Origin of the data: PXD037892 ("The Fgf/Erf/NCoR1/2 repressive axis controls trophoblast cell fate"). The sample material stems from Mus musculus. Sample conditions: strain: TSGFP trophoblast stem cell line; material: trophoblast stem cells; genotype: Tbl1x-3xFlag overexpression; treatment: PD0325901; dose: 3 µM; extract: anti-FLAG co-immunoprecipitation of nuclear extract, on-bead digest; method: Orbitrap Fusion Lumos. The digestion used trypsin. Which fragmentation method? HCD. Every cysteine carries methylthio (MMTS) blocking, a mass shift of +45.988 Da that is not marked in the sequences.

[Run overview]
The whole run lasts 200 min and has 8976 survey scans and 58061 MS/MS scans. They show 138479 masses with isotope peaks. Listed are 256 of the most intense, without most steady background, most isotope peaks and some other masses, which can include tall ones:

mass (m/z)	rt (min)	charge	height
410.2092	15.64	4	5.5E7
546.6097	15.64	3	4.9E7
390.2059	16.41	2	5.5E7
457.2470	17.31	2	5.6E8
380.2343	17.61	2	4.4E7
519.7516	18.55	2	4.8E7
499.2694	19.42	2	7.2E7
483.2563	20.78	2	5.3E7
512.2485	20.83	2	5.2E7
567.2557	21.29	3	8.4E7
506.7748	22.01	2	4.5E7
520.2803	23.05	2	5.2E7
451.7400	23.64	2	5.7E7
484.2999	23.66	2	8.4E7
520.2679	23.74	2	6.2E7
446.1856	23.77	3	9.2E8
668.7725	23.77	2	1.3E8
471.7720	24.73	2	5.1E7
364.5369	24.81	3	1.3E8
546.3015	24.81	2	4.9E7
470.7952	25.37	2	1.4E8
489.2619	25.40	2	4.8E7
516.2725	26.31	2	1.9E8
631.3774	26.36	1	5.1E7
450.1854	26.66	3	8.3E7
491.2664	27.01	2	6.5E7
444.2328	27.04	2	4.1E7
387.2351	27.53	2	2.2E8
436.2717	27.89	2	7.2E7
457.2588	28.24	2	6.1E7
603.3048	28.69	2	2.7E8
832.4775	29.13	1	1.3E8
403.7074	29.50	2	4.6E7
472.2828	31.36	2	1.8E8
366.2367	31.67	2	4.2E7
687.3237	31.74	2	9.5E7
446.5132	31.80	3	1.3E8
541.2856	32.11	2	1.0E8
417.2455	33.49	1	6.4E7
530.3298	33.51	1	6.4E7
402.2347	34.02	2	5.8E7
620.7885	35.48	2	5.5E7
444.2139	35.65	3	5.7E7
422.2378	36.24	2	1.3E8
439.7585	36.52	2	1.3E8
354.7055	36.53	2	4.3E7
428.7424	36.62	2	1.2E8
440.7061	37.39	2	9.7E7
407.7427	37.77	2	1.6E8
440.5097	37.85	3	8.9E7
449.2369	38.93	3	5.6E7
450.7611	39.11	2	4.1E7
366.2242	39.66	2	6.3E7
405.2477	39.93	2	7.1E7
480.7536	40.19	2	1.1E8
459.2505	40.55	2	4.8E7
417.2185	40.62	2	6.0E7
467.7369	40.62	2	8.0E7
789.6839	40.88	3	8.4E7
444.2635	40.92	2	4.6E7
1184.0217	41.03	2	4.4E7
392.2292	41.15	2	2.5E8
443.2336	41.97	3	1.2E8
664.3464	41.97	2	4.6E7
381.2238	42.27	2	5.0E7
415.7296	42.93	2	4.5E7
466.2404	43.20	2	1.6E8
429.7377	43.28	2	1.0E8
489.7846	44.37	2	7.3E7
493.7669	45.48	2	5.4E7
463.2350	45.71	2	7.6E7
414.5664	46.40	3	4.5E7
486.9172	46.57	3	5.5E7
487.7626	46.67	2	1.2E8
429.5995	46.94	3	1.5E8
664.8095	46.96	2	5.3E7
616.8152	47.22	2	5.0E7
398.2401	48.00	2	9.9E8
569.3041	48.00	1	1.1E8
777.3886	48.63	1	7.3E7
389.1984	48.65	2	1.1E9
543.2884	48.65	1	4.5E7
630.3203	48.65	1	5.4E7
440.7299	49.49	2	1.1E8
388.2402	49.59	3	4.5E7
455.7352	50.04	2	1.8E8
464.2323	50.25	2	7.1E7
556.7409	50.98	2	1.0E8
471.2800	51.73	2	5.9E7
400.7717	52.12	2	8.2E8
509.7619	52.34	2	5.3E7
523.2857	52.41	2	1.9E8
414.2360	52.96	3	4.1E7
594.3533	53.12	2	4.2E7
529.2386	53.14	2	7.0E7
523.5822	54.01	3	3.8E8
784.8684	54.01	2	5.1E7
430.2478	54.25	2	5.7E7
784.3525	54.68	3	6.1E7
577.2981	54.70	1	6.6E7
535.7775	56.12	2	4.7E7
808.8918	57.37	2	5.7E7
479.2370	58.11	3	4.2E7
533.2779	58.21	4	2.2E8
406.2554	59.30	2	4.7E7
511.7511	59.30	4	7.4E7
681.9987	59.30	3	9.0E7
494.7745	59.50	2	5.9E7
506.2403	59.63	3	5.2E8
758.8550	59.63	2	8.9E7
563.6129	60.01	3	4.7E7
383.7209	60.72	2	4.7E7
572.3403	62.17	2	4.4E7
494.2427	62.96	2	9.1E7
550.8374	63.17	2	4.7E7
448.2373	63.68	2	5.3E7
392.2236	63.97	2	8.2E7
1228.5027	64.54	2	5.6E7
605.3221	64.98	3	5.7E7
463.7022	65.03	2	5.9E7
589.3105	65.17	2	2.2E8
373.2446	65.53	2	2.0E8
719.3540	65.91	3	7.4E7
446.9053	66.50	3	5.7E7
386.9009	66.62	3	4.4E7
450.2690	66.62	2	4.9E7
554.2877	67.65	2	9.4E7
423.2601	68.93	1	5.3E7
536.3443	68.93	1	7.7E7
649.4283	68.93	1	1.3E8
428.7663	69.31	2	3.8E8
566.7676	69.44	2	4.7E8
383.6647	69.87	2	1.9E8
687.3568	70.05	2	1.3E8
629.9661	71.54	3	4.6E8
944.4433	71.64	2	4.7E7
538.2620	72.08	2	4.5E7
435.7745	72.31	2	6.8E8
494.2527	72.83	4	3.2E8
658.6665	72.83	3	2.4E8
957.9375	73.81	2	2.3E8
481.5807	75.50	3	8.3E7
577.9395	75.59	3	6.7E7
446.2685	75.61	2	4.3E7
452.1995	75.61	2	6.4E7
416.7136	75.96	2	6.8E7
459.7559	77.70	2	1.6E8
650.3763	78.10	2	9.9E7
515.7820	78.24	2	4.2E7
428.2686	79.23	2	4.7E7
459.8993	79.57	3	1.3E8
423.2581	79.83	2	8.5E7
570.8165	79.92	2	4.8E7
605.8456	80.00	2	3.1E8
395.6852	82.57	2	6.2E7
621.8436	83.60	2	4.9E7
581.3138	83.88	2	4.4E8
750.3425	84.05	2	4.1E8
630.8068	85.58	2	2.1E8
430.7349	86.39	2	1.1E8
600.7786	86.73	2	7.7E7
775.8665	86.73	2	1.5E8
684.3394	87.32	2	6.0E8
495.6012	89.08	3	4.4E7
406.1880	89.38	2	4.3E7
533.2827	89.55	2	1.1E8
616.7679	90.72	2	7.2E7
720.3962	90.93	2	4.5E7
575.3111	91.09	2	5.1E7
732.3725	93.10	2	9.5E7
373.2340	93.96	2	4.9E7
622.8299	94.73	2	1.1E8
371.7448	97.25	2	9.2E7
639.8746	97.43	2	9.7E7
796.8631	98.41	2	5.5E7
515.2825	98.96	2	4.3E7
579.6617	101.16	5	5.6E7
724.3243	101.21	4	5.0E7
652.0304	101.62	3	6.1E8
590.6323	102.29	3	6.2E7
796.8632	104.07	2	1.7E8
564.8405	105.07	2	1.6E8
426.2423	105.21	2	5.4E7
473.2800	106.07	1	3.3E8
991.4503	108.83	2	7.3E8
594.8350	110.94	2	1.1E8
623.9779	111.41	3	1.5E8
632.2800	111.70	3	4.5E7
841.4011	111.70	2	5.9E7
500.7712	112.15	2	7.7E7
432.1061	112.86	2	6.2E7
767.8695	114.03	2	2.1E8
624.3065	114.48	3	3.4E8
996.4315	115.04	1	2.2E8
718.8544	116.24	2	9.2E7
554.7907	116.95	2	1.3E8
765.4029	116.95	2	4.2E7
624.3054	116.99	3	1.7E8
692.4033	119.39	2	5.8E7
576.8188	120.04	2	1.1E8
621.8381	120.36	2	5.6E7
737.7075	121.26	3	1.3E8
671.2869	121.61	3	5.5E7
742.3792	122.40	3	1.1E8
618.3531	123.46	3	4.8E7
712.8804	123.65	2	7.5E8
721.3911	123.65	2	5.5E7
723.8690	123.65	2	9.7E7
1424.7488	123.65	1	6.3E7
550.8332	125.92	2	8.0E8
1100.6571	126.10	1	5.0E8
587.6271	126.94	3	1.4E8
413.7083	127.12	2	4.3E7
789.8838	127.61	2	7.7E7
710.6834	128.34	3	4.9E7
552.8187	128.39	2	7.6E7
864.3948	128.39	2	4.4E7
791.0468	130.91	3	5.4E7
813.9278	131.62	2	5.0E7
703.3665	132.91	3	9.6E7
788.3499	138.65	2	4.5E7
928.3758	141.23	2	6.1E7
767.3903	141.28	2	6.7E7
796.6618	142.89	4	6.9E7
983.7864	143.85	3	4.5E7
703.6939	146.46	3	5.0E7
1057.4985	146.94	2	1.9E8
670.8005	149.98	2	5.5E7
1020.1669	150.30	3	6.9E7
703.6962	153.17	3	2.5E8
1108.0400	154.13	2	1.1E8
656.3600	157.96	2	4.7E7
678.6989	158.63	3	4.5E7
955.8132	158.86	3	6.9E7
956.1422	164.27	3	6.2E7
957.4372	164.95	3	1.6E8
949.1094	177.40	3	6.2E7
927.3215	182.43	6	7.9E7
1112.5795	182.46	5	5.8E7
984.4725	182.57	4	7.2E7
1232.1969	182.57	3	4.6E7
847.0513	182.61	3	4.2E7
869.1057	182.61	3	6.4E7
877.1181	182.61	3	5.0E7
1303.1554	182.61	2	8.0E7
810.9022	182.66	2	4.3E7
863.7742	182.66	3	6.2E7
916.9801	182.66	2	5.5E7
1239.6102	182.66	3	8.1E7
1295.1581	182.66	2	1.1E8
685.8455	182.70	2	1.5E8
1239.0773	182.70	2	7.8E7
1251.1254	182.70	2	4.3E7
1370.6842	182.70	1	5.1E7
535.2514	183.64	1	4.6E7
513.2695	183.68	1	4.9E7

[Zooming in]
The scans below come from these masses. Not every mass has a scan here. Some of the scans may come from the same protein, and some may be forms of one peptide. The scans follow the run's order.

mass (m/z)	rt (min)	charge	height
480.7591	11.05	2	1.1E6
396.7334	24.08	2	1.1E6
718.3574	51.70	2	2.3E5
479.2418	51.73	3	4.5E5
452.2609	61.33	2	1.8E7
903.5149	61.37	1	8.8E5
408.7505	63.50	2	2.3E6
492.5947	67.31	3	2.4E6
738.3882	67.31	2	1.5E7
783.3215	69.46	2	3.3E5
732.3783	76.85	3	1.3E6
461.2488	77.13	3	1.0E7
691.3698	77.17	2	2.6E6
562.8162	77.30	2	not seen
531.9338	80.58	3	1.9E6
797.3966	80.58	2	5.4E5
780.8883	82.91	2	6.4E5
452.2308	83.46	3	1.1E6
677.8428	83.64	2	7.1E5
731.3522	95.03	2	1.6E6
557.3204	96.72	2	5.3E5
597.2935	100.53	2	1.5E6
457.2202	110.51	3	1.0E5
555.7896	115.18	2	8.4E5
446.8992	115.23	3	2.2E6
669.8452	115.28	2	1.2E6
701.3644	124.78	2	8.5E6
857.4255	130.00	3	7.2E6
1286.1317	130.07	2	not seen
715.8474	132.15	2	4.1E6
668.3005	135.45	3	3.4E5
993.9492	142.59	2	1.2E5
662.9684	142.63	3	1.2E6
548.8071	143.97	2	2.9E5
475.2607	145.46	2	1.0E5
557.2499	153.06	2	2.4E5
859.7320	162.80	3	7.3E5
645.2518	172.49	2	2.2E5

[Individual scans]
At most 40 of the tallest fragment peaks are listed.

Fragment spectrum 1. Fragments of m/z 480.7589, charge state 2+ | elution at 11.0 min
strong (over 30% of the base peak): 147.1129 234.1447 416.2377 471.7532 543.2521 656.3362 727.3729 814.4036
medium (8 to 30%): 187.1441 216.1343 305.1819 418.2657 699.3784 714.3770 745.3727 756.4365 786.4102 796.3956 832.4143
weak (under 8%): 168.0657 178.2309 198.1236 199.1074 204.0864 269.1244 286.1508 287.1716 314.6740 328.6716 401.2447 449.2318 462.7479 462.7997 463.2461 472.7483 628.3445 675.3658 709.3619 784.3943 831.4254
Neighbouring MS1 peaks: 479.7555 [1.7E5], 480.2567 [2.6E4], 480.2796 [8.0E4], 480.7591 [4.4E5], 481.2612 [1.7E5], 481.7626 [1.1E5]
Peptide matches:
  ERQELASK (firm, 99%)
Matched peaks: 147.1129 = y1, 216.1343 = y2-H2O, 234.1447 = y2, 269.1244 = b2-NH3, 286.1508 = b2, 287.1716 = y3-H2O, 305.1819 = y3, 328.6716 = b5(2+), 416.2377 = y7(2+), 418.2657 = y4, 471.7532 = precursor-H2O(2+), 543.2521 = b4, 628.3445 = a5, 656.3362 = b5, 675.3658 = y6, 699.3784 = a6, 709.3619 = b6-H2O, 727.3729 = b6, 786.4102 = a7, 796.3956 = b7-H2O, 814.4036 = b7

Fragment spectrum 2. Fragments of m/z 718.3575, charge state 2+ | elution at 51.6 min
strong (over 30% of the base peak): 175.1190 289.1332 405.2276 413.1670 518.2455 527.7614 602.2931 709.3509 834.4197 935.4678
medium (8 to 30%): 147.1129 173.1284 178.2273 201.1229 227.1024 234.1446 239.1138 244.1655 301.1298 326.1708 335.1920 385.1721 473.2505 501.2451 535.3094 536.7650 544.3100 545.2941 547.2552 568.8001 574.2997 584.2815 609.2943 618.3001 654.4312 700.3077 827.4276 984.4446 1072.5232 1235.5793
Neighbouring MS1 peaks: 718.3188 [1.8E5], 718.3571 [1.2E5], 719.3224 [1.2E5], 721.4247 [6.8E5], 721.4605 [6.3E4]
Peptide matches:
  SLYHTPSDTVTSK (firm, 99%)
Matched peaks: 147.1129 = y1, 173.1284 = a2, 201.1229 = b2, 234.1446 = y2, 239.1138 = internal-HT, 301.1298 = internal-YH, 335.1920 = y3, 473.2505 = a4, 501.2451 = b4, 527.7614 = y10-H2O(2+), 535.3094 = y5, 536.7650 = y10(2+), 574.2997 = a5, 584.2815 = b5-H2O, 602.2931 = b5, 609.2943 = y11-H2O(2+), 618.3001 = y11(2+), 709.3509 = precursor-H2O(2+), 834.4197 = y8, 935.4678 = y9, 984.4446 = b9-H2O, 1072.5232 = y10, 1235.5793 = y11

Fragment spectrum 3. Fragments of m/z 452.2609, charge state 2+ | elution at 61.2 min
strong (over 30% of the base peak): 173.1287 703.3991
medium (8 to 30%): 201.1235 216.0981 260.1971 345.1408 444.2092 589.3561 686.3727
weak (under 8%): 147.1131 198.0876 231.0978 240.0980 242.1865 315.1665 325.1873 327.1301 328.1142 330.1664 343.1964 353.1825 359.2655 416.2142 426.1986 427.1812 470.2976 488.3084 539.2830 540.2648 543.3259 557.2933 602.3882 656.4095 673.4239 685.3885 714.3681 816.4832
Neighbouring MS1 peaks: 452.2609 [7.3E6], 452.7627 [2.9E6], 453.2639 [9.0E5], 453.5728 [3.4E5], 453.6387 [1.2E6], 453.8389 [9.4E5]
Peptide matches:
  SINTEVLK (firm, 99%)
Matched peaks: 147.1131 = y1, 173.1287 = a2, 198.0876 = internal-NT-H2O, 201.1235 = b2, 216.0981 = internal-NT, 231.0978 = internal-TE, 242.1865 = y2-H2O, 260.1971 = y2, 315.1665 = b3, 327.1301 = internal-NTE-H2O, 330.1664 = internal-TEV, 343.1964 = y6-H2O(2+), 345.1408 = internal-NTE, 359.2655 = y3, 416.2142 = b4, 444.2092 = internal-NTEV, 470.2976 = y4-H2O, 488.3084 = y4, 589.3561 = y5, 685.3885 = y6-H2O, 686.3727 = y6-NH3, 703.3991 = y6, 816.4832 = y7

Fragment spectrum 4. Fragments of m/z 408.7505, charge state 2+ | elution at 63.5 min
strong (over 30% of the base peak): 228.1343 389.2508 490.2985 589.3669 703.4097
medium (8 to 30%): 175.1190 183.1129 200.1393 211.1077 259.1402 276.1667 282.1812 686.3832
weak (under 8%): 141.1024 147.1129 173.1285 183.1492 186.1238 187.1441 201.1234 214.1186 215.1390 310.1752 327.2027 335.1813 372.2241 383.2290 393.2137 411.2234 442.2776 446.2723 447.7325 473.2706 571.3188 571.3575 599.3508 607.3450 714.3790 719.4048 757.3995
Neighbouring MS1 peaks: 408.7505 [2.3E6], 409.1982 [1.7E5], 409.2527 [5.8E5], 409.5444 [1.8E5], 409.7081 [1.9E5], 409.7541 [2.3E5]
Peptide matches:
  LNVTITR (firm, 99%)
Matched peaks: 173.1285 = internal-VT-CO, 175.1190 = y1, 183.1129 = internal-VT-H2O, 186.1238 = internal-NV-CO, 187.1441 = internal-TI-CO, 200.1393 = a2, 201.1234 = internal-VT, 211.1077 = b2-NH3, 214.1186 = internal-NV, 215.1390 = internal-TI, 228.1343 = b2, 259.1402 = y2-NH3, 276.1667 = y2, 310.1752 = b3-NH3, 327.2027 = b3, 372.2241 = y3-NH3, 389.2508 = y3, 411.2234 = b4-NH3, 473.2706 = y4-NH3, 490.2985 = y4, 571.3575 = y5-H2O, 589.3669 = y5, 686.3832 = y6-NH3, 703.4097 = y6

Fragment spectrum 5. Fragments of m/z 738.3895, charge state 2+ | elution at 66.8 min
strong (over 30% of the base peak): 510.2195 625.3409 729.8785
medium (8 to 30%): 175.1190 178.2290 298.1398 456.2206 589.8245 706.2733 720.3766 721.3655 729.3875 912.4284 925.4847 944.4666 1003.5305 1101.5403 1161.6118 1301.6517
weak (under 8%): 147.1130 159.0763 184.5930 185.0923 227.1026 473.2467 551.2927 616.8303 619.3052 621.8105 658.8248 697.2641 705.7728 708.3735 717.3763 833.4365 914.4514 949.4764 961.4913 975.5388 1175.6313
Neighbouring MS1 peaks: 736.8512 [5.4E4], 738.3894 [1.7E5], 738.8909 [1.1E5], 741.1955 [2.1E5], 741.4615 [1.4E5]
Peptide matches:
  PEAPRPQGGLPSNR (good, 90%)
Matched peaks: 175.1190 = y1, 185.0923 = internal-PS, 227.1026 = b2, 298.1398 = b3, 456.2206 = y4-NH3, 473.2467 = y4, 551.2927 = b5, 589.8245 = y11(2+), 616.8303 = y12-NH3(2+), 625.3409 = y12(2+), 729.3875 = precursor-H2O(2+), 729.8785 = precursor-NH3(2+), 925.4847 = y9, 975.5388 = a10, 1003.5305 = b10, 1161.6118 = y11-NH3, 1301.6517 = b13

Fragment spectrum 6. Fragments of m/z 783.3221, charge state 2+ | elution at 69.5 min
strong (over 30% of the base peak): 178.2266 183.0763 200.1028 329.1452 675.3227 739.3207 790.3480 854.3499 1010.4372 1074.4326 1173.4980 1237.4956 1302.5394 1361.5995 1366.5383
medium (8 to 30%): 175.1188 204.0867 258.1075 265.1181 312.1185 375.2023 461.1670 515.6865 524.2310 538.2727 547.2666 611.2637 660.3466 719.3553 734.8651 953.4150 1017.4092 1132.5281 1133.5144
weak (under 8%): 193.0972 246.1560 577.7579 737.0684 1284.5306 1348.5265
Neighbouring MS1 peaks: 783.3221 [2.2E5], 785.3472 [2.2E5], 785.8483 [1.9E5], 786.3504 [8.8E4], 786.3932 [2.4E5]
Peptide matches:
  AQEYGYDQSMM[Oxidation]AR (tentative, 55%)
  AQEYGYDQSM[Oxidation]MAR (tentative, 45%)
These differ only in where the modification sits.
Matched peaks for the first candidate: 175.1188 = y1, 183.0763 = b2-NH3, 200.1028 = b2, 246.1560 = y2, 258.1075 = internal-QE, 312.1185 = b3-NH3, 329.1452 = b3, 524.2310 = y4, 547.2666 = y5-CH4SO, 611.2637 = y5, 675.3227 = y6-CH4SO, 739.3207 = y6, 790.3480 = y7-CH4SO, 854.3499 = y7, 953.4150 = y8-CH4SO, 1010.4372 = y9-CH4SO, 1017.4092 = y8, 1074.4326 = y9, 1173.4980 = y10-CH4SO, 1237.4956 = y10, 1302.5394 = y11-CH4SO, 1348.5265 = y11-H2O, 1366.5383 = y11

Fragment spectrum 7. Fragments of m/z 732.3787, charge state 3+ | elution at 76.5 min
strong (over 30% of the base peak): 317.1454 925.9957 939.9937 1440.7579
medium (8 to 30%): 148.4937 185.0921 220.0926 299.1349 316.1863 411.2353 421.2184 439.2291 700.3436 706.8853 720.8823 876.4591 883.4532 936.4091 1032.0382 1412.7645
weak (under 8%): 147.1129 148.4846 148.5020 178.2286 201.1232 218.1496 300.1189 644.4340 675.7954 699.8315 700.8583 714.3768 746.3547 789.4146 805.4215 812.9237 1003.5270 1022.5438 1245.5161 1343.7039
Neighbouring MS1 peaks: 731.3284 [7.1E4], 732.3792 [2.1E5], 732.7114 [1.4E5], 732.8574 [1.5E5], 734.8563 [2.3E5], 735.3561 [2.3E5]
Peptide matches:
  SLTHPPATAPEAPRPQGGLPSN (good, 90%)
Matched peaks: 185.0921 = internal-PS, 201.1232 = b2, 220.0926 = y2, 299.1349 = y3-H2O, 300.1189 = y3-NH3, 317.1454 = y3, 411.2353 = a4, 421.2184 = b4-H2O, 439.2291 = b4, 805.4215 = b8, 876.4591 = b9, 883.4532 = b18(2+), 939.9937 = b19(2+), 1022.5438 = y10, 1032.0382 = b21(2+)

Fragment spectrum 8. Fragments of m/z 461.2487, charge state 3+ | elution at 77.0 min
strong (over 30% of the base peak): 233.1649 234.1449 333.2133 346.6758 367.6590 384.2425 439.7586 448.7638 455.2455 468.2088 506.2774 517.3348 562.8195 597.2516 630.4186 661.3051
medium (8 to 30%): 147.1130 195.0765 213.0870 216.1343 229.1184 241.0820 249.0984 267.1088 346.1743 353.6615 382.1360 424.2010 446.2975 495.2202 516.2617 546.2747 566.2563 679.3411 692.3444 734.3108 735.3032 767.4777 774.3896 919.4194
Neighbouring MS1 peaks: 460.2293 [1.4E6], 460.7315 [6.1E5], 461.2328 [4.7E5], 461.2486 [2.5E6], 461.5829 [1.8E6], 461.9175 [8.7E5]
Peptide matches:
  QELDEHIAIVSK (firm, 99%)
Matched peaks: 147.1130 = y1, 216.1343 = y2-H2O, 229.1184 = internal-LD, 234.1449 = y2, 241.0820 = b2-NH3, 249.0984 = internal-EH-H2O, 267.1088 = internal-EH, 333.2133 = y3, 367.6590 = b6-H2O(2+), 382.1360 = internal-DEH, 384.2425 = y7(2+), 424.2010 = b7-H2O(2+), 439.7586 = y8-H2O(2+), 446.2975 = y4, 448.7638 = y8(2+), 455.2455 = precursor-H2O(3+), 468.2088 = b4-H2O, 495.2202 = internal-LDEH, 506.2774 = y9(2+), 516.2617 = b9-H2O(2+), 517.3348 = y5, 562.8195 = y10(2+), 597.2516 = b5-H2O, 630.4186 = y6, 734.3108 = b6-H2O, 767.4777 = y7, 919.4194 = b8-NH3

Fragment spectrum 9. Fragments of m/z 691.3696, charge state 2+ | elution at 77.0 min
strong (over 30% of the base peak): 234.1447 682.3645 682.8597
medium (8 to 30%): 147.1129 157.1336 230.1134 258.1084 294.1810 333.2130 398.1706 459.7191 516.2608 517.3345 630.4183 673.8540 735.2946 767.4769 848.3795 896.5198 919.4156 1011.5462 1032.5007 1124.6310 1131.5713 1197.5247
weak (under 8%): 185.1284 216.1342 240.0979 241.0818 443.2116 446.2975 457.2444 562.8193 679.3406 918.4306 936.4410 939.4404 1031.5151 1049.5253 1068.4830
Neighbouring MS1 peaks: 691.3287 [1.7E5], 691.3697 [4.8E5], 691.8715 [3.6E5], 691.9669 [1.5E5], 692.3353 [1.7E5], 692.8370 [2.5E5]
The same neutral mass as scan 8, in a different charge state and at about the same time. Recurring here: scan 8's y1, y2, y3, y4, y5, y6, y7 and y10(2+).
Peptide matches:
  QELDEHIAIVSK (firm, 99%)
Matched peaks: 147.1129 = y1, 157.1336 = internal-IA-CO, 185.1284 = internal-IA, 216.1342 = y2-H2O, 230.1134 = a2, 234.1447 = y2, 240.0979 = b2-H2O, 241.0818 = b2-NH3, 258.1084 = b2, 333.2130 = y3, 446.2975 = y4, 459.7191 = b8-H2O(2+), 516.2608 = b9-H2O(2+), 517.3345 = y5, 562.8193 = y10(2+), 630.4183 = y6, 682.3645 = precursor-H2O(2+), 682.8597 = precursor-NH3(2+), 735.2946 = b6-NH3, 767.4769 = y7, 848.3795 = b7-NH3, 896.5198 = y8, 918.4306 = b8-H2O, 919.4156 = b8-NH3, 936.4410 = b8, 1011.5462 = y9, 1031.5151 = b9-H2O, 1032.5007 = b9-NH3, 1049.5253 = b9, 1124.6310 = y10, 1131.5713 = b10-NH3

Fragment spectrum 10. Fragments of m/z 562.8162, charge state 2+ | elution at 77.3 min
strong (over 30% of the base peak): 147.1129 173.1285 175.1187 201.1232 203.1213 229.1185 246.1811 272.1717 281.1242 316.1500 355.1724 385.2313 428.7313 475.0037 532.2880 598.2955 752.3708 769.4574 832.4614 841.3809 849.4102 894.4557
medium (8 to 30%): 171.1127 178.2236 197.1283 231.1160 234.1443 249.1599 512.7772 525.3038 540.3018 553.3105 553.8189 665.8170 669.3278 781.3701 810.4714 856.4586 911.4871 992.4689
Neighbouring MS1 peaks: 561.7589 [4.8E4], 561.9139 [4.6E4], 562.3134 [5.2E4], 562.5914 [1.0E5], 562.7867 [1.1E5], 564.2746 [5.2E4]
Peptide matches:
  VPAPFSPPPSK at M+1 (tentative, 40%)
  LDEHIAIVSK (speculative, 10%)
More than one peptide fits the precursor and some of the fragments.
Matched peaks for the first candidate: 147.1129 = y1, 197.1283 = b2, 234.1443 = y2, 428.7313 = y8(2+), 512.7772 = y10(2+), 525.3038 = y5, 553.3105 = precursor-H2O(2+), 856.4586 = y8

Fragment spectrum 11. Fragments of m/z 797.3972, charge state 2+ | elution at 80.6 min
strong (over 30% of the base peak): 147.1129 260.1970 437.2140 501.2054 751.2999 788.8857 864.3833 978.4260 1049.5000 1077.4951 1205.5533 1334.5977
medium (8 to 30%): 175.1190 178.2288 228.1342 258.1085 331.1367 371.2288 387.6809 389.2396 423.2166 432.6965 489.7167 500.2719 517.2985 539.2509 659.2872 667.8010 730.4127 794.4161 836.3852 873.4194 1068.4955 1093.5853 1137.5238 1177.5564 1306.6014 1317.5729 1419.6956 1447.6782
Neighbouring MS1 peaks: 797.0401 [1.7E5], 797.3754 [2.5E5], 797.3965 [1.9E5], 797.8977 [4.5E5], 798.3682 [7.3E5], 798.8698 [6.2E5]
Peptide matches:
  RDNDSYINVQEIK (firm, 99%)
Matched peaks: 147.1129 = y1, 228.1342 = internal-IN, 258.1085 = internal-QE, 260.1970 = y2, 371.2288 = y3-H2O, 389.2396 = y3, 432.6965 = b7(2+), 489.7167 = b8(2+), 500.2719 = y4-NH3, 501.2054 = b4, 517.2985 = y4, 539.2509 = b9(2+), 659.2872 = b11-NH3(2+), 667.8010 = b11(2+), 730.4127 = y6, 751.2999 = b6, 788.8857 = precursor-NH3(2+), 836.3852 = a7, 864.3833 = b7, 978.4260 = b8, 1049.5000 = a9, 1077.4951 = b9, 1093.5853 = y9, 1177.5564 = a10, 1205.5533 = b10, 1306.6014 = a11, 1317.5729 = b11-NH3, 1334.5977 = b11, 1447.6782 = b12

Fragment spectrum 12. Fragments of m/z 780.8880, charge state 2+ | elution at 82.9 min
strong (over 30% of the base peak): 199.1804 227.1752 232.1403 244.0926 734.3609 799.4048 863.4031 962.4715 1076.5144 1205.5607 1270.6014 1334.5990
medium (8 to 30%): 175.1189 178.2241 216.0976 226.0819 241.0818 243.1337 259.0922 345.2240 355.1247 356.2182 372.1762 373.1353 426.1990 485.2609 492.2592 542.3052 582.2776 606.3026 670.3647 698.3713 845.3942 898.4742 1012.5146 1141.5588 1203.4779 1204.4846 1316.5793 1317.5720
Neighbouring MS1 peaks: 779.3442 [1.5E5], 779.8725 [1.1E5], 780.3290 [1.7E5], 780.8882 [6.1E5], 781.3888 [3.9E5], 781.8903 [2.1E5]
Peptide matches:
  LLEENVEQNM[Oxidation]IGR (firm, 99%)
Matched peaks: 175.1189 = y1, 199.1804 = a2, 216.0976 = internal-EN-CO, 226.0819 = internal-EN-H2O, 227.1752 = b2, 232.1403 = y2, 241.0818 = internal-EE-H2O, 243.1337 = internal-LE, 244.0926 = internal-EN, 259.0922 = internal-EE, 345.2240 = y3, 355.1247 = internal-EEN-H2O, 356.2182 = b3, 372.1762 = internal-LEE, 373.1353 = internal-EEN, 485.2609 = b4, 492.2592 = y4, 542.3052 = y5-CH4SO, 582.2776 = b5-NH3, 606.3026 = y5, 670.3647 = y6-CH4SO, 698.3713 = b6, 734.3609 = y6, 799.4048 = y7-CH4SO, 845.3942 = y7-H2O, 863.4031 = y7, 898.4742 = y8-CH4SO, 962.4715 = y8, 1012.5146 = y9-CH4SO, 1076.5144 = y9, 1141.5588 = y10-CH4SO, 1205.5607 = y10, 1270.6014 = y11-CH4SO, 1316.5793 = y11-H2O, 1317.5720 = y11-NH3, 1334.5990 = y11

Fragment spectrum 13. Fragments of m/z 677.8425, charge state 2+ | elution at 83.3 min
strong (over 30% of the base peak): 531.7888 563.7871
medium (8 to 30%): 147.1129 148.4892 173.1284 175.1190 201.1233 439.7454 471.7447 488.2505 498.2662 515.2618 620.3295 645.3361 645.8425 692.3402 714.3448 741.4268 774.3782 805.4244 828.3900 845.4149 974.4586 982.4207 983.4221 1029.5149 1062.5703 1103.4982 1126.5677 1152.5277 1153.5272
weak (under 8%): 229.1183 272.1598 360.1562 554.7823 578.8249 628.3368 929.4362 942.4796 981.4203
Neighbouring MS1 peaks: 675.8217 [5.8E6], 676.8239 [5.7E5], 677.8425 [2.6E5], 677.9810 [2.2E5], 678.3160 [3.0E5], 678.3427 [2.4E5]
Peptide matches:
  DLPSHIQEM[Oxidation]LR (firm, 99%)
Matched peaks: 175.1190 = y1, 201.1233 = a2, 229.1183 = b2, 439.7454 = y7-CH4SO(2+), 471.7447 = y7(2+), 515.2618 = y8(2+), 531.7888 = y9-CH4SO(2+), 554.7823 = y9-H2O(2+), 563.7871 = y9(2+), 620.3295 = y10(2+), 628.3368 = y5-CH4SO, 645.3361 = b6-H2O, 645.8425 = precursor-CH4SO(2+), 692.3402 = y5, 741.4268 = y6-CH4SO, 774.3782 = b7-NH3, 805.4244 = y6, 942.4796 = y7, 1029.5149 = y8, 1062.5703 = y9-CH4SO, 1126.5677 = y9
Likely co-fragmented peptide: KPFDPENTEEAEFHVDK/3 at m/z 677.98, with 147.1129 = y1, 488.2505 = b4, 498.2662 = y4, 714.3448 = b6, 828.3900 = b7, 845.4149 = y7, 929.4362 = b8, 974.4586 = y8, 1103.4982 = y9

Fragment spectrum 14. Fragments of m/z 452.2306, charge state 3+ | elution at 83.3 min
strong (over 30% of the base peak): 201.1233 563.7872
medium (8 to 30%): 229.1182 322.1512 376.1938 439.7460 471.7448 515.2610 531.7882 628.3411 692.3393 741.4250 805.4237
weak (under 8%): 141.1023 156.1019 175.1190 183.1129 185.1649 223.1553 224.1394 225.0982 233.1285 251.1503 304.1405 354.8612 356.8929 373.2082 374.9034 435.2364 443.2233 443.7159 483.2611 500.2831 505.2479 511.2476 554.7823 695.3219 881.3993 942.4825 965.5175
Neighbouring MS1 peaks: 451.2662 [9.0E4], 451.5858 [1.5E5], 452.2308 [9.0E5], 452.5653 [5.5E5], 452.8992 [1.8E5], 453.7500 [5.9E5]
The same neutral mass as scan 13, at another charge and at about the same time. Recurring here: that scan's b2, y1, y5, y6, y7, y7(2+), y8(2+) and y9(2+).
Peptide matches:
  DLPSHIQEM[Oxidation]LR (firm, 99%)
Matched peaks: 175.1190 = y1, 201.1233 = a2, 223.1553 = internal-HI-CO, 225.0982 = internal-SH, 229.1182 = b2, 251.1503 = internal-HI, 304.1405 = internal-PSH-H2O, 322.1512 = internal-PSH, 376.1938 = y9(3+), 435.2364 = y3, 439.7460 = y7-CH4SO(2+), 471.7448 = y7(2+), 483.2611 = y8-CH4SO(2+), 500.2831 = y4-CH4SO, 515.2610 = y8(2+), 531.7882 = y9-CH4SO(2+), 554.7823 = y9-H2O(2+), 563.7872 = y9(2+), 628.3411 = y5-CH4SO, 692.3393 = y5, 741.4250 = y6-CH4SO, 805.4237 = y6, 942.4825 = y7, 965.5175 = y8-CH4SO

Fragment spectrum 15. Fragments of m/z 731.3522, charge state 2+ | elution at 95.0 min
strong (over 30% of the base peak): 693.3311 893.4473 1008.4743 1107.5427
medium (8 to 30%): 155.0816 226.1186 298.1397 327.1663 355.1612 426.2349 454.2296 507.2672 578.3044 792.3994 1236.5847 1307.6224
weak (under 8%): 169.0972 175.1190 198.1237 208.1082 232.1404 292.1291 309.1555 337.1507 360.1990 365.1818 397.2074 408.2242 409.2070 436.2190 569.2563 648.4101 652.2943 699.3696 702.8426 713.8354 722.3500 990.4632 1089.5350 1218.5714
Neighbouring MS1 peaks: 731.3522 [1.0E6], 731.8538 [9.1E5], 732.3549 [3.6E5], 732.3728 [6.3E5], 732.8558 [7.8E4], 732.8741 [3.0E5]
Peptide matches:
  GPAEVDTVDAFQGR (firm, 99%)
Matched peaks: 155.0816 = b2, 169.0972 = internal-PA, 175.1190 = y1, 198.1237 = a3, 208.1082 = b3-H2O, 226.1186 = b3, 232.1404 = y2, 298.1397 = internal-PAE, 327.1663 = a4, 337.1507 = b4-H2O, 355.1612 = b4, 360.1990 = y3, 397.2074 = internal-PAEV, 426.2349 = a5, 436.2190 = b5-H2O, 454.2296 = b5, 507.2672 = y4, 569.2563 = b6, 578.3044 = y5, 652.2943 = b7-H2O, 693.3311 = y6, 702.8426 = y13(2+), 722.3500 = precursor-H2O(2+), 792.3994 = y7, 893.4473 = y8, 990.4632 = y9-H2O, 1008.4743 = y9, 1089.5350 = y10-H2O, 1107.5427 = y10, 1218.5714 = y11-H2O, 1236.5847 = y11, 1307.6224 = y12

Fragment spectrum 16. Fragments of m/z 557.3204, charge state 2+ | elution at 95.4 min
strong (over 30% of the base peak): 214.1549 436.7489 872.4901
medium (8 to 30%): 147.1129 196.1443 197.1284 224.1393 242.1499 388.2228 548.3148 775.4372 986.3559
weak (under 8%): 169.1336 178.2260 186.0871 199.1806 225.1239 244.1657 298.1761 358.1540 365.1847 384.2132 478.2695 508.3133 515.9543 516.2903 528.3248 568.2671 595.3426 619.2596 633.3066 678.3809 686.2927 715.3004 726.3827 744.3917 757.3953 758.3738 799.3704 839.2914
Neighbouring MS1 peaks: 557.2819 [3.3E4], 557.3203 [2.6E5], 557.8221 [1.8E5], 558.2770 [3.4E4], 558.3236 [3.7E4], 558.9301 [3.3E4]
Peptide matches:
  QLPPTVISMK (firm, 99%)
Matched peaks: 147.1129 = y1, 214.1549 = a2, 224.1393 = b2-H2O, 225.1239 = b2-NH3, 242.1499 = b2, 298.1761 = internal-PTV, 365.1847 = y3, 388.2228 = y7(2+), 436.7489 = y8(2+), 478.2695 = y4, 508.3133 = internal-PPTVI, 548.3148 = precursor-H2O(2+), 595.3426 = internal-PPTVIS, 678.3809 = y6, 775.4372 = y7, 872.4901 = y8

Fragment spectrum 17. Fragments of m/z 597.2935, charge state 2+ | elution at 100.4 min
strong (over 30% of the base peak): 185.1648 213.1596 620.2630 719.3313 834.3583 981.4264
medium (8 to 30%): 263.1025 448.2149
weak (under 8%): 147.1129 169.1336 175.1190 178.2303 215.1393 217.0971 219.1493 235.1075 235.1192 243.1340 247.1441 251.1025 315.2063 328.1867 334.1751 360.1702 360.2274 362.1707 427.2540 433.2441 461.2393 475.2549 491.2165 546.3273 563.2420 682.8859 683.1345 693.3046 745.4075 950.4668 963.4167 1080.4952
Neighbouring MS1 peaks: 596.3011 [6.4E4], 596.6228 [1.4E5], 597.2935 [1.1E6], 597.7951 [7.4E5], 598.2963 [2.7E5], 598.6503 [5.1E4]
Peptide matches:
  LVFDVGDGSER (firm, 99%)
Matched peaks: 175.1190 = y1, 185.1648 = a2, 213.1596 = b2, 219.1493 = internal-VF-CO, 235.1075 = internal-FD-CO, 247.1441 = internal-VF, 263.1025 = internal-FD, 360.1702 = y7(2+), 360.2274 = b3, 362.1707 = internal-VFD, 448.2149 = y4, 461.2393 = internal-VFDV, 475.2549 = b4, 491.2165 = y9(2+), 563.2420 = y5, 620.2630 = y6, 719.3313 = y7, 834.3583 = y8, 963.4167 = y9-H2O, 981.4264 = y9, 1080.4952 = y10

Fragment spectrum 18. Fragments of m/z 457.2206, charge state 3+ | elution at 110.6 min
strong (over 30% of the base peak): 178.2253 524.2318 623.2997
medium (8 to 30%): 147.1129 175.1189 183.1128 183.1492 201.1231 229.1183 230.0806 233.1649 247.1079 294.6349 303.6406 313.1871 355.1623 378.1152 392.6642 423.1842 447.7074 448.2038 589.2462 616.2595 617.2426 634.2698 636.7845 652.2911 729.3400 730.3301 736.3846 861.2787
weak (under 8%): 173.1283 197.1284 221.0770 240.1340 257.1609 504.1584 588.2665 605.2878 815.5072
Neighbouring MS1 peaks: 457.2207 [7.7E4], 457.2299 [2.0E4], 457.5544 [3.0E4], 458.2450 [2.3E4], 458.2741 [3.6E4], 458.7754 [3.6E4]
Peptide matches:
  QKDCIIVTCVR (firm, 99%)
Matched peaks: 173.1283 = internal-VT-CO, 175.1189 = y1, 183.1128 = internal-VT-H2O, 201.1231 = internal-VT, 240.1340 = b2-NH3, 257.1609 = b2, 303.6406 = y5-NH3(2+), 355.1623 = b3-NH3, 378.1152 = internal-DCI, 423.1842 = y3, 504.1584 = b4-NH3, 524.2318 = y4, 605.2878 = y5-H2O, 616.2595 = b5-H2O, 617.2426 = b5-NH3, 623.2997 = y5, 634.2698 = b5, 729.3400 = b6-H2O, 730.3301 = b6-NH3, 736.3846 = y6

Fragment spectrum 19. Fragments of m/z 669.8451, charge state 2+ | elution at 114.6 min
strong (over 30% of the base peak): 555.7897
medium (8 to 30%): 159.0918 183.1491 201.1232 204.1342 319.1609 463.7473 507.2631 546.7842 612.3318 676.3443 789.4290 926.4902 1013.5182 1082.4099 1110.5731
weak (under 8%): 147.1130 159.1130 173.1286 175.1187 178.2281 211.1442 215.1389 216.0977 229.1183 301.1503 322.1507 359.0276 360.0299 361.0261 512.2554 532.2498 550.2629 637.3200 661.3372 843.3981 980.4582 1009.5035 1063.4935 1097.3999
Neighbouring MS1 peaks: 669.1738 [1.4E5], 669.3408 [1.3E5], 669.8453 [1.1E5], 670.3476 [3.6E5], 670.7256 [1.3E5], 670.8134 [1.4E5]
Compared with scan 14, this peptide measures about 15.99 Da lighter. The peaks in common include scan 14's b2 and y1. Shifted by that mass, divided by the ion's charge: that scan's y5 to 676.3443, y6 to 789.4290, y7 to 926.4902, y7(2+) to 463.7473, y8(2+) to 507.2631.
Peptide matches:
  DLPSHIQEMLR (firm, 99%)
Matched peaks: 175.1187 = y1, 183.1491 = internal-LP-CO, 201.1232 = a2, 211.1442 = internal-LP, 229.1183 = b2, 322.1507 = internal-PSH, 463.7473 = y7(2+), 507.2631 = y8(2+), 532.2498 = b5-H2O, 546.7842 = y9-H2O(2+), 550.2629 = b5, 555.7897 = y9(2+), 612.3318 = y10(2+), 661.3372 = precursor-NH3(2+), 676.3443 = y5, 789.4290 = y6, 926.4902 = y7, 1013.5182 = y8, 1110.5731 = y9

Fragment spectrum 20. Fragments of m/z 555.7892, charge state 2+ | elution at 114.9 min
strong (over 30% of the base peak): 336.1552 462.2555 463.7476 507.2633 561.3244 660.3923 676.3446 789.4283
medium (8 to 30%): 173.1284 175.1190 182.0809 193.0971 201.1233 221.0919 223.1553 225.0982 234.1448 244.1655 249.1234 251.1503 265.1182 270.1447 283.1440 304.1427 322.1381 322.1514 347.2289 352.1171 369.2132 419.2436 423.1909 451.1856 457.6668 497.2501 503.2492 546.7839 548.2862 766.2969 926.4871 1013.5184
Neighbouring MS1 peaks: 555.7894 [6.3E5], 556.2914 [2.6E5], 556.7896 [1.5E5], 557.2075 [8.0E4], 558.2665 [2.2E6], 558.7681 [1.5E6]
Against scan 19, this peptide measures about 228.11 Da lighter. The peaks in common include scan 19's y1, y5, y6, y7, y7(2+), y8 and y8(2+). Moved by the same mass: that scan's b5 to 322.1514 (b3 here).
Peptide matches:
  PSHIQEMLR (firm, 99%)
Matched peaks: 175.1190 = y1, 223.1553 = internal-HI-CO, 225.0982 = internal-SH, 251.1503 = internal-HI, 304.1427 = b3-H2O, 322.1514 = b3, 419.2436 = y3, 463.7476 = y7(2+), 507.2633 = y8(2+), 546.7839 = precursor-H2O(2+), 548.2862 = y4, 676.3446 = y5, 789.4283 = y6, 926.4871 = y7, 1013.5184 = y8

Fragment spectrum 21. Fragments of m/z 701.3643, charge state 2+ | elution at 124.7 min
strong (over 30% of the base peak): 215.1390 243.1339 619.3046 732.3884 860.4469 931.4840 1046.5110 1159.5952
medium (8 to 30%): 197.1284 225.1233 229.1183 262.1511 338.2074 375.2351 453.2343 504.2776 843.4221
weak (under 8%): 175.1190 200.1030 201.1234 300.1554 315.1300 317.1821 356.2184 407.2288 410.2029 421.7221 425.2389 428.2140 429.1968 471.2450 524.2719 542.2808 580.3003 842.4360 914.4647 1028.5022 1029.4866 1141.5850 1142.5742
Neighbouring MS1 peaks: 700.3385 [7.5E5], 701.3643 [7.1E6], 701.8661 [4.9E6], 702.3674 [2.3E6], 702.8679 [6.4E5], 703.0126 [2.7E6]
Peptide matches:
  EILDAQLDELSR (firm, 99%)
Matched peaks: 175.1190 = y1, 200.1030 = internal-AQ, 201.1234 = internal-LS, 215.1390 = a2, 225.1233 = b2-H2O, 229.1183 = internal-LD, 243.1339 = b2, 262.1511 = y2, 300.1554 = internal-LDA, 315.1300 = internal-DAQ, 338.2074 = b3-H2O, 356.2184 = b3, 375.2351 = y3, 421.7221 = y7-H2O(2+), 428.2140 = internal-LDAQ, 453.2343 = b4-H2O, 471.2450 = b4, 504.2776 = y4, 524.2719 = b5-H2O, 542.2808 = b5, 580.3003 = y10(2+), 619.3046 = y5, 732.3884 = y6, 842.4360 = y7-H2O, 843.4221 = y7-NH3, 860.4469 = y7, 914.4647 = y8-NH3, 931.4840 = y8, 1028.5022 = y9-H2O, 1029.4866 = y9-NH3, 1046.5110 = y9, 1141.5850 = y10-H2O, 1142.5742 = y10-NH3, 1159.5952 = y10

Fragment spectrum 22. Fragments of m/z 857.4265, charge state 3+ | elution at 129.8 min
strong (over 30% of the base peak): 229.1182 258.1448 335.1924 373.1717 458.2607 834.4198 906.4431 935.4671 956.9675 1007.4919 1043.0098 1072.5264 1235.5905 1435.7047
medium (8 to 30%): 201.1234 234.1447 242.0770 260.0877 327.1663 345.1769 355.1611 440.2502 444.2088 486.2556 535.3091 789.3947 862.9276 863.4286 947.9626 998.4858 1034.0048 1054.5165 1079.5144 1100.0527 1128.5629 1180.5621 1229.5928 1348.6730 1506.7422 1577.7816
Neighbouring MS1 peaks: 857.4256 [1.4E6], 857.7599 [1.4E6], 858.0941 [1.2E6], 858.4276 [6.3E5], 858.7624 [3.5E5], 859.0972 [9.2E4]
Compared with scan 2, this peptide measures about 1134.56 Da heavier. The peaks in common include scan 2's y2, y3, y5, y8, y9, y10 and y11.
Peptide matches:
  LDSGLATTSFAASLYHTPSDTVTSK (firm, 99%)
Matched peaks: 201.1234 = a2, 229.1182 = b2, 234.1447 = y2, 242.0770 = internal-DSG-H2O, 258.1448 = internal-SGL, 260.0877 = internal-DSG, 335.1924 = y3, 345.1769 = a4, 355.1611 = b4-H2O, 373.1717 = b4, 458.2607 = a5, 486.2556 = b5, 535.3091 = y5, 789.3947 = y15(2+), 834.4198 = y8, 862.9276 = y16(2+), 863.4286 = y16(2+)+i, 906.4431 = y17(2+), 935.4671 = y9, 947.9626 = y18-H2O(2+), 956.9675 = y18(2+), 998.4858 = y19-H2O(2+), 1007.4919 = y19(2+), 1034.0048 = y20-H2O(2+), 1043.0098 = y20(2+), 1054.5165 = y10-H2O, 1072.5264 = y10, 1235.5905 = y11, 1348.6730 = y12, 1435.7047 = y13, 1506.7422 = y14, 1577.7816 = y15

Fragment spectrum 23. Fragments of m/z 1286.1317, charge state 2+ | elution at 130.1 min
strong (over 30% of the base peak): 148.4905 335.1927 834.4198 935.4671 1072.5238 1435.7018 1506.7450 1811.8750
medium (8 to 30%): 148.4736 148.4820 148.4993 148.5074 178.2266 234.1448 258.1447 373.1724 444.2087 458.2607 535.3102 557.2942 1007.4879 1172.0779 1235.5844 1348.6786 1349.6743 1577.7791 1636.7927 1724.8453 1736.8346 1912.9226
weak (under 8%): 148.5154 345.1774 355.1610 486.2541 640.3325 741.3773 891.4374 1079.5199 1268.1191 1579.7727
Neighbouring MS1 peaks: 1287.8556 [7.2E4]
Peptide matches:
  LDSGLATTSFAASLYHTPSDTVTSK at M+1 (firm, 99%)
Matched peaks: 234.1448 = y2, 258.1447 = internal-SGL, 335.1927 = y3, 345.1774 = a4, 355.1610 = b4-H2O, 373.1724 = b4, 458.2607 = a5, 486.2541 = b5, 535.3102 = y5, 557.2942 = b6, 640.3325 = b7-H2O, 741.3773 = b8-H2O, 834.4198 = y8, 935.4671 = y9, 1007.4879 = y19(2+), 1072.5238 = y10, 1235.5844 = y11, 1348.6786 = y12, 1349.6743 = y12+i, 1435.7018 = y13, 1506.7450 = y14, 1577.7791 = y15, 1724.8453 = y16, 1736.8346 = b17, 1811.8750 = y17, 1912.9226 = y18

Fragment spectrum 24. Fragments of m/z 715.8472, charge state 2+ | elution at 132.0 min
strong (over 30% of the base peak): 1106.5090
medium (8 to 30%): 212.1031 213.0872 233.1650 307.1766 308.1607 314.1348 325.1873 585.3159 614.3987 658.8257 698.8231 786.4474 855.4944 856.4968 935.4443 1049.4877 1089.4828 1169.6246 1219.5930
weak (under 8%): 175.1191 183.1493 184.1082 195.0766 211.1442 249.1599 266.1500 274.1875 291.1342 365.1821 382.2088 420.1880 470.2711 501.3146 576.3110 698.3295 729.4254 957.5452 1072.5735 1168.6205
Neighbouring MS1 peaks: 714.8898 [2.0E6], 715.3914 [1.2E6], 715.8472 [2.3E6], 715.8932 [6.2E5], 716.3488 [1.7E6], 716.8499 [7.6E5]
Peptide matches:
  NPLGNCGDINLVR (firm, 99%)
Matched peaks: 175.1191 = y1, 183.1493 = internal-PL-CO, 184.1082 = a2, 195.0766 = b2-NH3, 211.1442 = internal-PL, 212.1031 = b2, 274.1875 = y2, 307.1766 = b3-H2O, 308.1607 = b3-NH3, 325.1873 = b3, 365.1821 = b4-NH3, 382.2088 = b4, 501.3146 = y4, 614.3987 = y5, 658.8257 = y12(2+), 729.4254 = y6, 786.4474 = y7, 935.4443 = y8, 1049.4877 = y9, 1089.4828 = y10-NH3, 1106.5090 = y10, 1219.5930 = y11

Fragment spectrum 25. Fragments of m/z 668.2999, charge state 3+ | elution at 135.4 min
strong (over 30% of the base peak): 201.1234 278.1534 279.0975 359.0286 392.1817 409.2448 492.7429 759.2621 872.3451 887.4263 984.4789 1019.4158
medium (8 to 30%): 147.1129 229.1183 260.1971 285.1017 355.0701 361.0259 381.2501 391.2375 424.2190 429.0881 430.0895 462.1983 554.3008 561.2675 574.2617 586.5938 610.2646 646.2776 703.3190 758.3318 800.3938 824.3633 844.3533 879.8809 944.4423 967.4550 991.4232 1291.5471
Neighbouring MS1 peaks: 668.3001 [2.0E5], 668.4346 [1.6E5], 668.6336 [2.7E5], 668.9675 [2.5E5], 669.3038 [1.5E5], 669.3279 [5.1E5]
Peptide matches:
  M[Oxidation]HPDICLFPSNYVYNK (firm, 99%)
Matched peaks: 147.1129 = y1, 201.1234 = internal-DI-CO, 229.1183 = internal-DI, 285.1017 = b2, 424.2190 = y3, 462.1983 = internal-PSNY, 492.7429 = y8(2+), 561.2675 = internal-PSNYV, 610.2646 = b5, 759.2621 = b6, 800.3938 = y6, 844.3533 = a7, 872.3451 = b7, 887.4263 = y7, 967.4550 = y8-NH3, 984.4789 = y8, 991.4232 = a8, 1019.4158 = b8

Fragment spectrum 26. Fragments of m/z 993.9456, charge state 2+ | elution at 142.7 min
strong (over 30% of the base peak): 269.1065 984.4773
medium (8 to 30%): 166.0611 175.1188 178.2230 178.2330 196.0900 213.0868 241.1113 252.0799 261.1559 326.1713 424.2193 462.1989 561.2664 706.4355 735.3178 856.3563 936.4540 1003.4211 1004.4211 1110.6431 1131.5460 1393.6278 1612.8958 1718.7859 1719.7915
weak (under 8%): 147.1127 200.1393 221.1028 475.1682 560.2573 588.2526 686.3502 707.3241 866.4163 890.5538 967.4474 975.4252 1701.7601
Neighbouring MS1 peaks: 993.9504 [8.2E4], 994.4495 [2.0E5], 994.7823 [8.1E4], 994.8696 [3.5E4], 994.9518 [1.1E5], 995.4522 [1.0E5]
Relative to scan 25, the neutral mass is about 16.00 Da lighter. Recurring here: that scan's y1, y3 and y8. Moved by the same mass: that scan's b2 to 269.1065, b7 to 856.3563, b8 to 1003.4211.
Peptide matches:
  MHPDICLFPSNYVYNK (firm, 99%)
Matched peaks: 147.1127 = y1, 213.0868 = internal-PD, 241.1113 = a2, 261.1559 = y2, 269.1065 = b2, 326.1713 = internal-PDI, 424.2193 = y3, 462.1989 = internal-PSNY, 475.1682 = internal-PDIC, 561.2664 = internal-PSNYV, 588.2526 = internal-PDICL, 686.3502 = y5, 735.3178 = internal-PDICLF, 856.3563 = b7, 967.4474 = y8-NH3, 975.4252 = a8, 984.4773 = y8, 1003.4211 = b8, 1004.4211 = b8+i, 1131.5460 = y9, 1393.6278 = y11, 1701.7601 = y14-NH3, 1718.7859 = y14, 1719.7915 = y14+i

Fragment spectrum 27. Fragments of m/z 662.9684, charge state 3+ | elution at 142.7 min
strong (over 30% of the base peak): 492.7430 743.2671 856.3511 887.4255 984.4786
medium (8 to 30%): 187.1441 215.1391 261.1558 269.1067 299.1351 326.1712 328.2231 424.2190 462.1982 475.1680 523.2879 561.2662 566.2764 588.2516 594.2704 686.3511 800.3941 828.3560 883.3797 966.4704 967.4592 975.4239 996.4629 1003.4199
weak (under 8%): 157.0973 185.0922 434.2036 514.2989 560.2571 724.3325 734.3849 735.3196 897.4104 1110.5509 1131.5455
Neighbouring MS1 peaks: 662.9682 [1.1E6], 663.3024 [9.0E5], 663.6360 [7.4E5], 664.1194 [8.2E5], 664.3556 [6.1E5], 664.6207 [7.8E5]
Same neutral mass as scan 26, at another charge and at about the same time. Shared peaks include that scan's b2, b7, b8, y2, y3, y5, y8 and y9.
Peptide matches:
  MHPDICLFPSNYVYNK (firm, 99%)
Matched peaks: 157.0973 = internal-PS-CO, 185.0922 = internal-PS, 261.1558 = y2, 269.1067 = b2, 299.1351 = internal-PSN, 326.1712 = internal-PDI, 424.2190 = y3, 462.1982 = internal-PSNY, 475.1680 = internal-PDIC, 492.7430 = y8(2+), 523.2879 = y4, 561.2662 = internal-PSNYV, 566.2764 = y9(2+), 588.2516 = internal-PDICL, 594.2704 = b5, 686.3511 = y5, 724.3325 = internal-PSNYVY, 735.3196 = internal-PDICLF, 743.2671 = b6, 800.3941 = y6, 828.3560 = a7, 856.3511 = b7, 887.4255 = y7, 966.4704 = y8-H2O, 967.4592 = y8-NH3, 975.4239 = a8, 984.4786 = y8, 1003.4199 = b8, 1131.5455 = y9

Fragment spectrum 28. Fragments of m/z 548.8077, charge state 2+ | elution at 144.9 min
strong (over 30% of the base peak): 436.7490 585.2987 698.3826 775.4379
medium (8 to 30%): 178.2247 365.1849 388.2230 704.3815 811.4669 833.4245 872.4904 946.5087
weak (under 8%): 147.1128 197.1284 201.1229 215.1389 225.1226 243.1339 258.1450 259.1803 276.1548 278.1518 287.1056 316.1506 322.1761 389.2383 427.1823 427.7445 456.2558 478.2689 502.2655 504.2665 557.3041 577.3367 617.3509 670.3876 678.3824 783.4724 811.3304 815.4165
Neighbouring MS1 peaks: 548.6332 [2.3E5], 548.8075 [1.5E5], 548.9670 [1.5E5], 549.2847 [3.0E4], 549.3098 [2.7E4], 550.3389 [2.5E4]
Compared with scan 16, the neutral mass is about 17.03 Da lighter. Shared peaks include scan 16's y1, y3, y4, y6, y7, y7(2+), y8 and y8(2+). Shifted by that mass: that scan's b2 to 225.1226.
Peptide matches:
  [Gln->pyro-Glu]-QLPPTVISMK (firm, 99%)
Matched peaks: 147.1128 = y1, 197.1284 = a2, 201.1229 = internal-TV, 225.1226 = b2, 278.1518 = y2, 322.1761 = b3, 365.1849 = y3, 388.2230 = y7(2+), 427.7445 = y8-H2O(2+), 436.7490 = y8(2+), 478.2689 = y4, 502.2655 = b5-H2O, 577.3367 = y5, 678.3824 = y6, 775.4379 = y7, 872.4904 = y8

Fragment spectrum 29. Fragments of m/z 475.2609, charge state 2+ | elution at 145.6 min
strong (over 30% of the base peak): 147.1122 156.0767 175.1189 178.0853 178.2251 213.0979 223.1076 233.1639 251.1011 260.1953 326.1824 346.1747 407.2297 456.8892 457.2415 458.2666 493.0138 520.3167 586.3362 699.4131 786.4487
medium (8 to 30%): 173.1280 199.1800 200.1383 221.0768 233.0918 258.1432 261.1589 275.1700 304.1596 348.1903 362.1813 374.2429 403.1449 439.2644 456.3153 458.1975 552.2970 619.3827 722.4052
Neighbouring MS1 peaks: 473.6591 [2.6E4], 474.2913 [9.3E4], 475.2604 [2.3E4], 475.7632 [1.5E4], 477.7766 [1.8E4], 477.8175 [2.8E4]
Peptide matches:
  YSLFILGH (firm, 99%)
Matched peaks: 156.0767 = y1, 213.0979 = y2, 223.1076 = a2, 233.0918 = b2-H2O, 251.1011 = b2, 326.1824 = y3, 346.1747 = b3-H2O, 348.1903 = internal-SLF, 374.2429 = internal-LFI, 439.2644 = y4, 586.3362 = y5, 699.4131 = y6, 786.4487 = y7

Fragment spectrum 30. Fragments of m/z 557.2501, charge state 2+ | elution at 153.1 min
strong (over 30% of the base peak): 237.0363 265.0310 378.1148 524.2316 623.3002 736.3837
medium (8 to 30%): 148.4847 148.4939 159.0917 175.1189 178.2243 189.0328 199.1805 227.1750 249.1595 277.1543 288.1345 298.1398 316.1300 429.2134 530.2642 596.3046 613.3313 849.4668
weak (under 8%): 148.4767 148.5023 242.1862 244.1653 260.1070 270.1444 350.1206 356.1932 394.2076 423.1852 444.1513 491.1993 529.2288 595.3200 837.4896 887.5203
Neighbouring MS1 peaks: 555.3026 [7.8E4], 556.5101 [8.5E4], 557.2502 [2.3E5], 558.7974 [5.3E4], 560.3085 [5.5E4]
Compared with scan 18, the neutral mass is about 256.15 Da lighter. Shared peaks include scan 18's y1, y3, y4, y5 and y6. Shifted by that mass: scan 18's b5 to 378.1148 (b3 here).
Peptide matches:
  DCIIVTCVR (firm, 99%)
Matched peaks: 175.1189 = y1, 199.1805 = internal-II-CO, 227.1750 = internal-II, 237.0363 = a2, 265.0310 = b2, 350.1206 = a3, 378.1148 = b3, 423.1852 = y3, 491.1993 = b4, 524.2316 = y4, 623.3002 = y5, 736.3837 = y6, 849.4668 = y7

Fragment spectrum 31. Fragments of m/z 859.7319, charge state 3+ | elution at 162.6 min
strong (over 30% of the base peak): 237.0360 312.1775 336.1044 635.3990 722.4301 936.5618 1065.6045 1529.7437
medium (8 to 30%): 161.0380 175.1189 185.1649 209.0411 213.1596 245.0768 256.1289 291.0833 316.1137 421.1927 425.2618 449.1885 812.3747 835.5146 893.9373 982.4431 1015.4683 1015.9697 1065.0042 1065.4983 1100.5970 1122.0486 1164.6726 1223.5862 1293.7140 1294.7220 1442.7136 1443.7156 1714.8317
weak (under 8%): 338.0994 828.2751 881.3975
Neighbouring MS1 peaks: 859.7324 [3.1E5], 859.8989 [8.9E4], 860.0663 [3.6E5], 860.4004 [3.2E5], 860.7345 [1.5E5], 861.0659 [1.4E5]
Peptide matches:
  SCVIVDEAGQSCEVETLSPLIHR (firm, 99%)
Matched peaks: 175.1189 = y1, 185.1649 = internal-VI-CO, 209.0411 = a2, 213.1596 = internal-VI, 237.0360 = b2, 245.0768 = internal-DE, 312.1775 = y2, 316.1137 = internal-DEA, 336.1044 = b3, 421.1927 = a4, 425.2618 = y3, 449.1885 = b4, 635.3990 = y5, 722.4301 = y6, 835.5146 = y7, 936.5618 = y8, 1015.4683 = y18(2+), 1015.9697 = y18(2+)+i, 1065.0042 = y19(2+), 1065.4983 = y19(2+)+i, 1065.6045 = y9, 1164.6726 = y10, 1293.7140 = y11, 1294.7220 = y11+i, 1442.7136 = y12, 1443.7156 = y12+i, 1529.7437 = y13, 1714.8317 = y15

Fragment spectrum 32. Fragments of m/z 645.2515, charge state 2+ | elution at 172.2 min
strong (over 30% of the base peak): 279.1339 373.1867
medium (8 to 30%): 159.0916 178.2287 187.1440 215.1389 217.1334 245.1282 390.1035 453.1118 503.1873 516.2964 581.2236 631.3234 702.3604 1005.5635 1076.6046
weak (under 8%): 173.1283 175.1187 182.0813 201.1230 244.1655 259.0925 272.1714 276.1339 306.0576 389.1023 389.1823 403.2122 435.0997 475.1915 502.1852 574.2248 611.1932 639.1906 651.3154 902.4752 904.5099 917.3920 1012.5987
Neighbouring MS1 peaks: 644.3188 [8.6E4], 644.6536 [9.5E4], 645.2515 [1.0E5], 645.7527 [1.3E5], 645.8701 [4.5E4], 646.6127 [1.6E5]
Peptide matches:
  CSSEWPFQPY (good, 85%)
Matched peaks: 159.0916 = W immonium, 182.0813 = y1, 279.1339 = y2, 306.0576 = b3-H2O, 373.1867 = internal-PFQ, 389.1823 = y3-H2O, 435.0997 = b4-H2O, 453.1118 = b4, 611.1932 = a5, 639.1906 = b5, 651.3154 = y5

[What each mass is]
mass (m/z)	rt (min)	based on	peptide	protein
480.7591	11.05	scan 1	ERQELASK	Setx
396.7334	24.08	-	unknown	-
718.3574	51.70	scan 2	SLYHTPSDTVTSK	Setx
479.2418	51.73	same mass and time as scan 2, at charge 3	SLYHTPSDTVTSK	Setx
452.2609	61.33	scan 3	SINTEVLK	Setx
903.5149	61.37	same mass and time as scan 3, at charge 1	SINTEVLK	Setx
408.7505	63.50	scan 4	LNVTITR	Setx
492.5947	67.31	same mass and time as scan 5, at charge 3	PEAPRPQGGLPSNR	Setx
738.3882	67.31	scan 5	PEAPRPQGGLPSNR	Setx
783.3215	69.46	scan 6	AQEYGYDQSMM[Oxidation]AR (site uncertain)	Setx
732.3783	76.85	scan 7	SLTHPPATAPEAPRPQGGLPSN	Setx
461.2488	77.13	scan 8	QELDEHIAIVSK	Setx
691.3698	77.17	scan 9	QELDEHIAIVSK	Setx
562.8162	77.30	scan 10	VPAPFSPPPSK at M+1 (only a guess)	-
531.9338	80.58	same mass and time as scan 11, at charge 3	RDNDSYINVQEIK	Setx
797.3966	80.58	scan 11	RDNDSYINVQEIK	Setx
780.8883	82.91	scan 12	LLEENVEQNM[Oxidation]IGR	Setx
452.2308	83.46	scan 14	DLPSHIQEM[Oxidation]LR	Setx
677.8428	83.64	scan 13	DLPSHIQEM[Oxidation]LR	Setx
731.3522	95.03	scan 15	GPAEVDTVDAFQGR	Setx
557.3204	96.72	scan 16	QLPPTVISMK	Setx
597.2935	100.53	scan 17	LVFDVGDGSER	Setx
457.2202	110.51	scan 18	QKDCIIVTCVR	Setx
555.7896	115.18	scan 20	PSHIQEMLR	Setx
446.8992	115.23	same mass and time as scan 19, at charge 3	DLPSHIQEMLR	Setx
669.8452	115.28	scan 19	DLPSHIQEMLR	Setx
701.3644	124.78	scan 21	EILDAQLDELSR	Setx
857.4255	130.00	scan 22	LDSGLATTSFAASLYHTPSDTVTSK	Setx
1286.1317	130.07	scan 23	LDSGLATTSFAASLYHTPSDTVTSK at M+1	Setx
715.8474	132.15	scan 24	NPLGNCGDINLVR	Setx
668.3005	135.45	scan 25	M[Oxidation]HPDICLFPSNYVYNK	Setx
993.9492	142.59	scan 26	MHPDICLFPSNYVYNK	Setx
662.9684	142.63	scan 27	MHPDICLFPSNYVYNK	Setx
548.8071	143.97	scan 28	[Gln->pyro-Glu]-QLPPTVISMK	Setx
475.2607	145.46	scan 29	YSLFILGH	Setx
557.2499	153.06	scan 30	DCIIVTCVR	Setx
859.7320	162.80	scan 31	SCVIVDEAGQSCEVETLSPLIHR	Setx
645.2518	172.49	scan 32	CSSEWPFQPY	Setx

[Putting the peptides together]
- Scans 1, 2, 3, 4, 5, 6, 7, 8, 9, 11, 12, 13, 14, 15, 16, 17, 18, 19, 20, 21, 22, 23, 24, 25, 26, 27, 28, 29, 30, 31 and 32: 24 peptides of Probable helicase senataxin (Setx, A2AKX3). These scans cover residues 2009-2021, 2027-2034, 2048-2058, 2061-2072, 2086-2105, 2152-2174, 2186-2208, 2212-2224, 2236-2251, 2264-2297, 2343-2367, 2384-2390, 2393-2400 and 2448-2495 of its 2646 residues.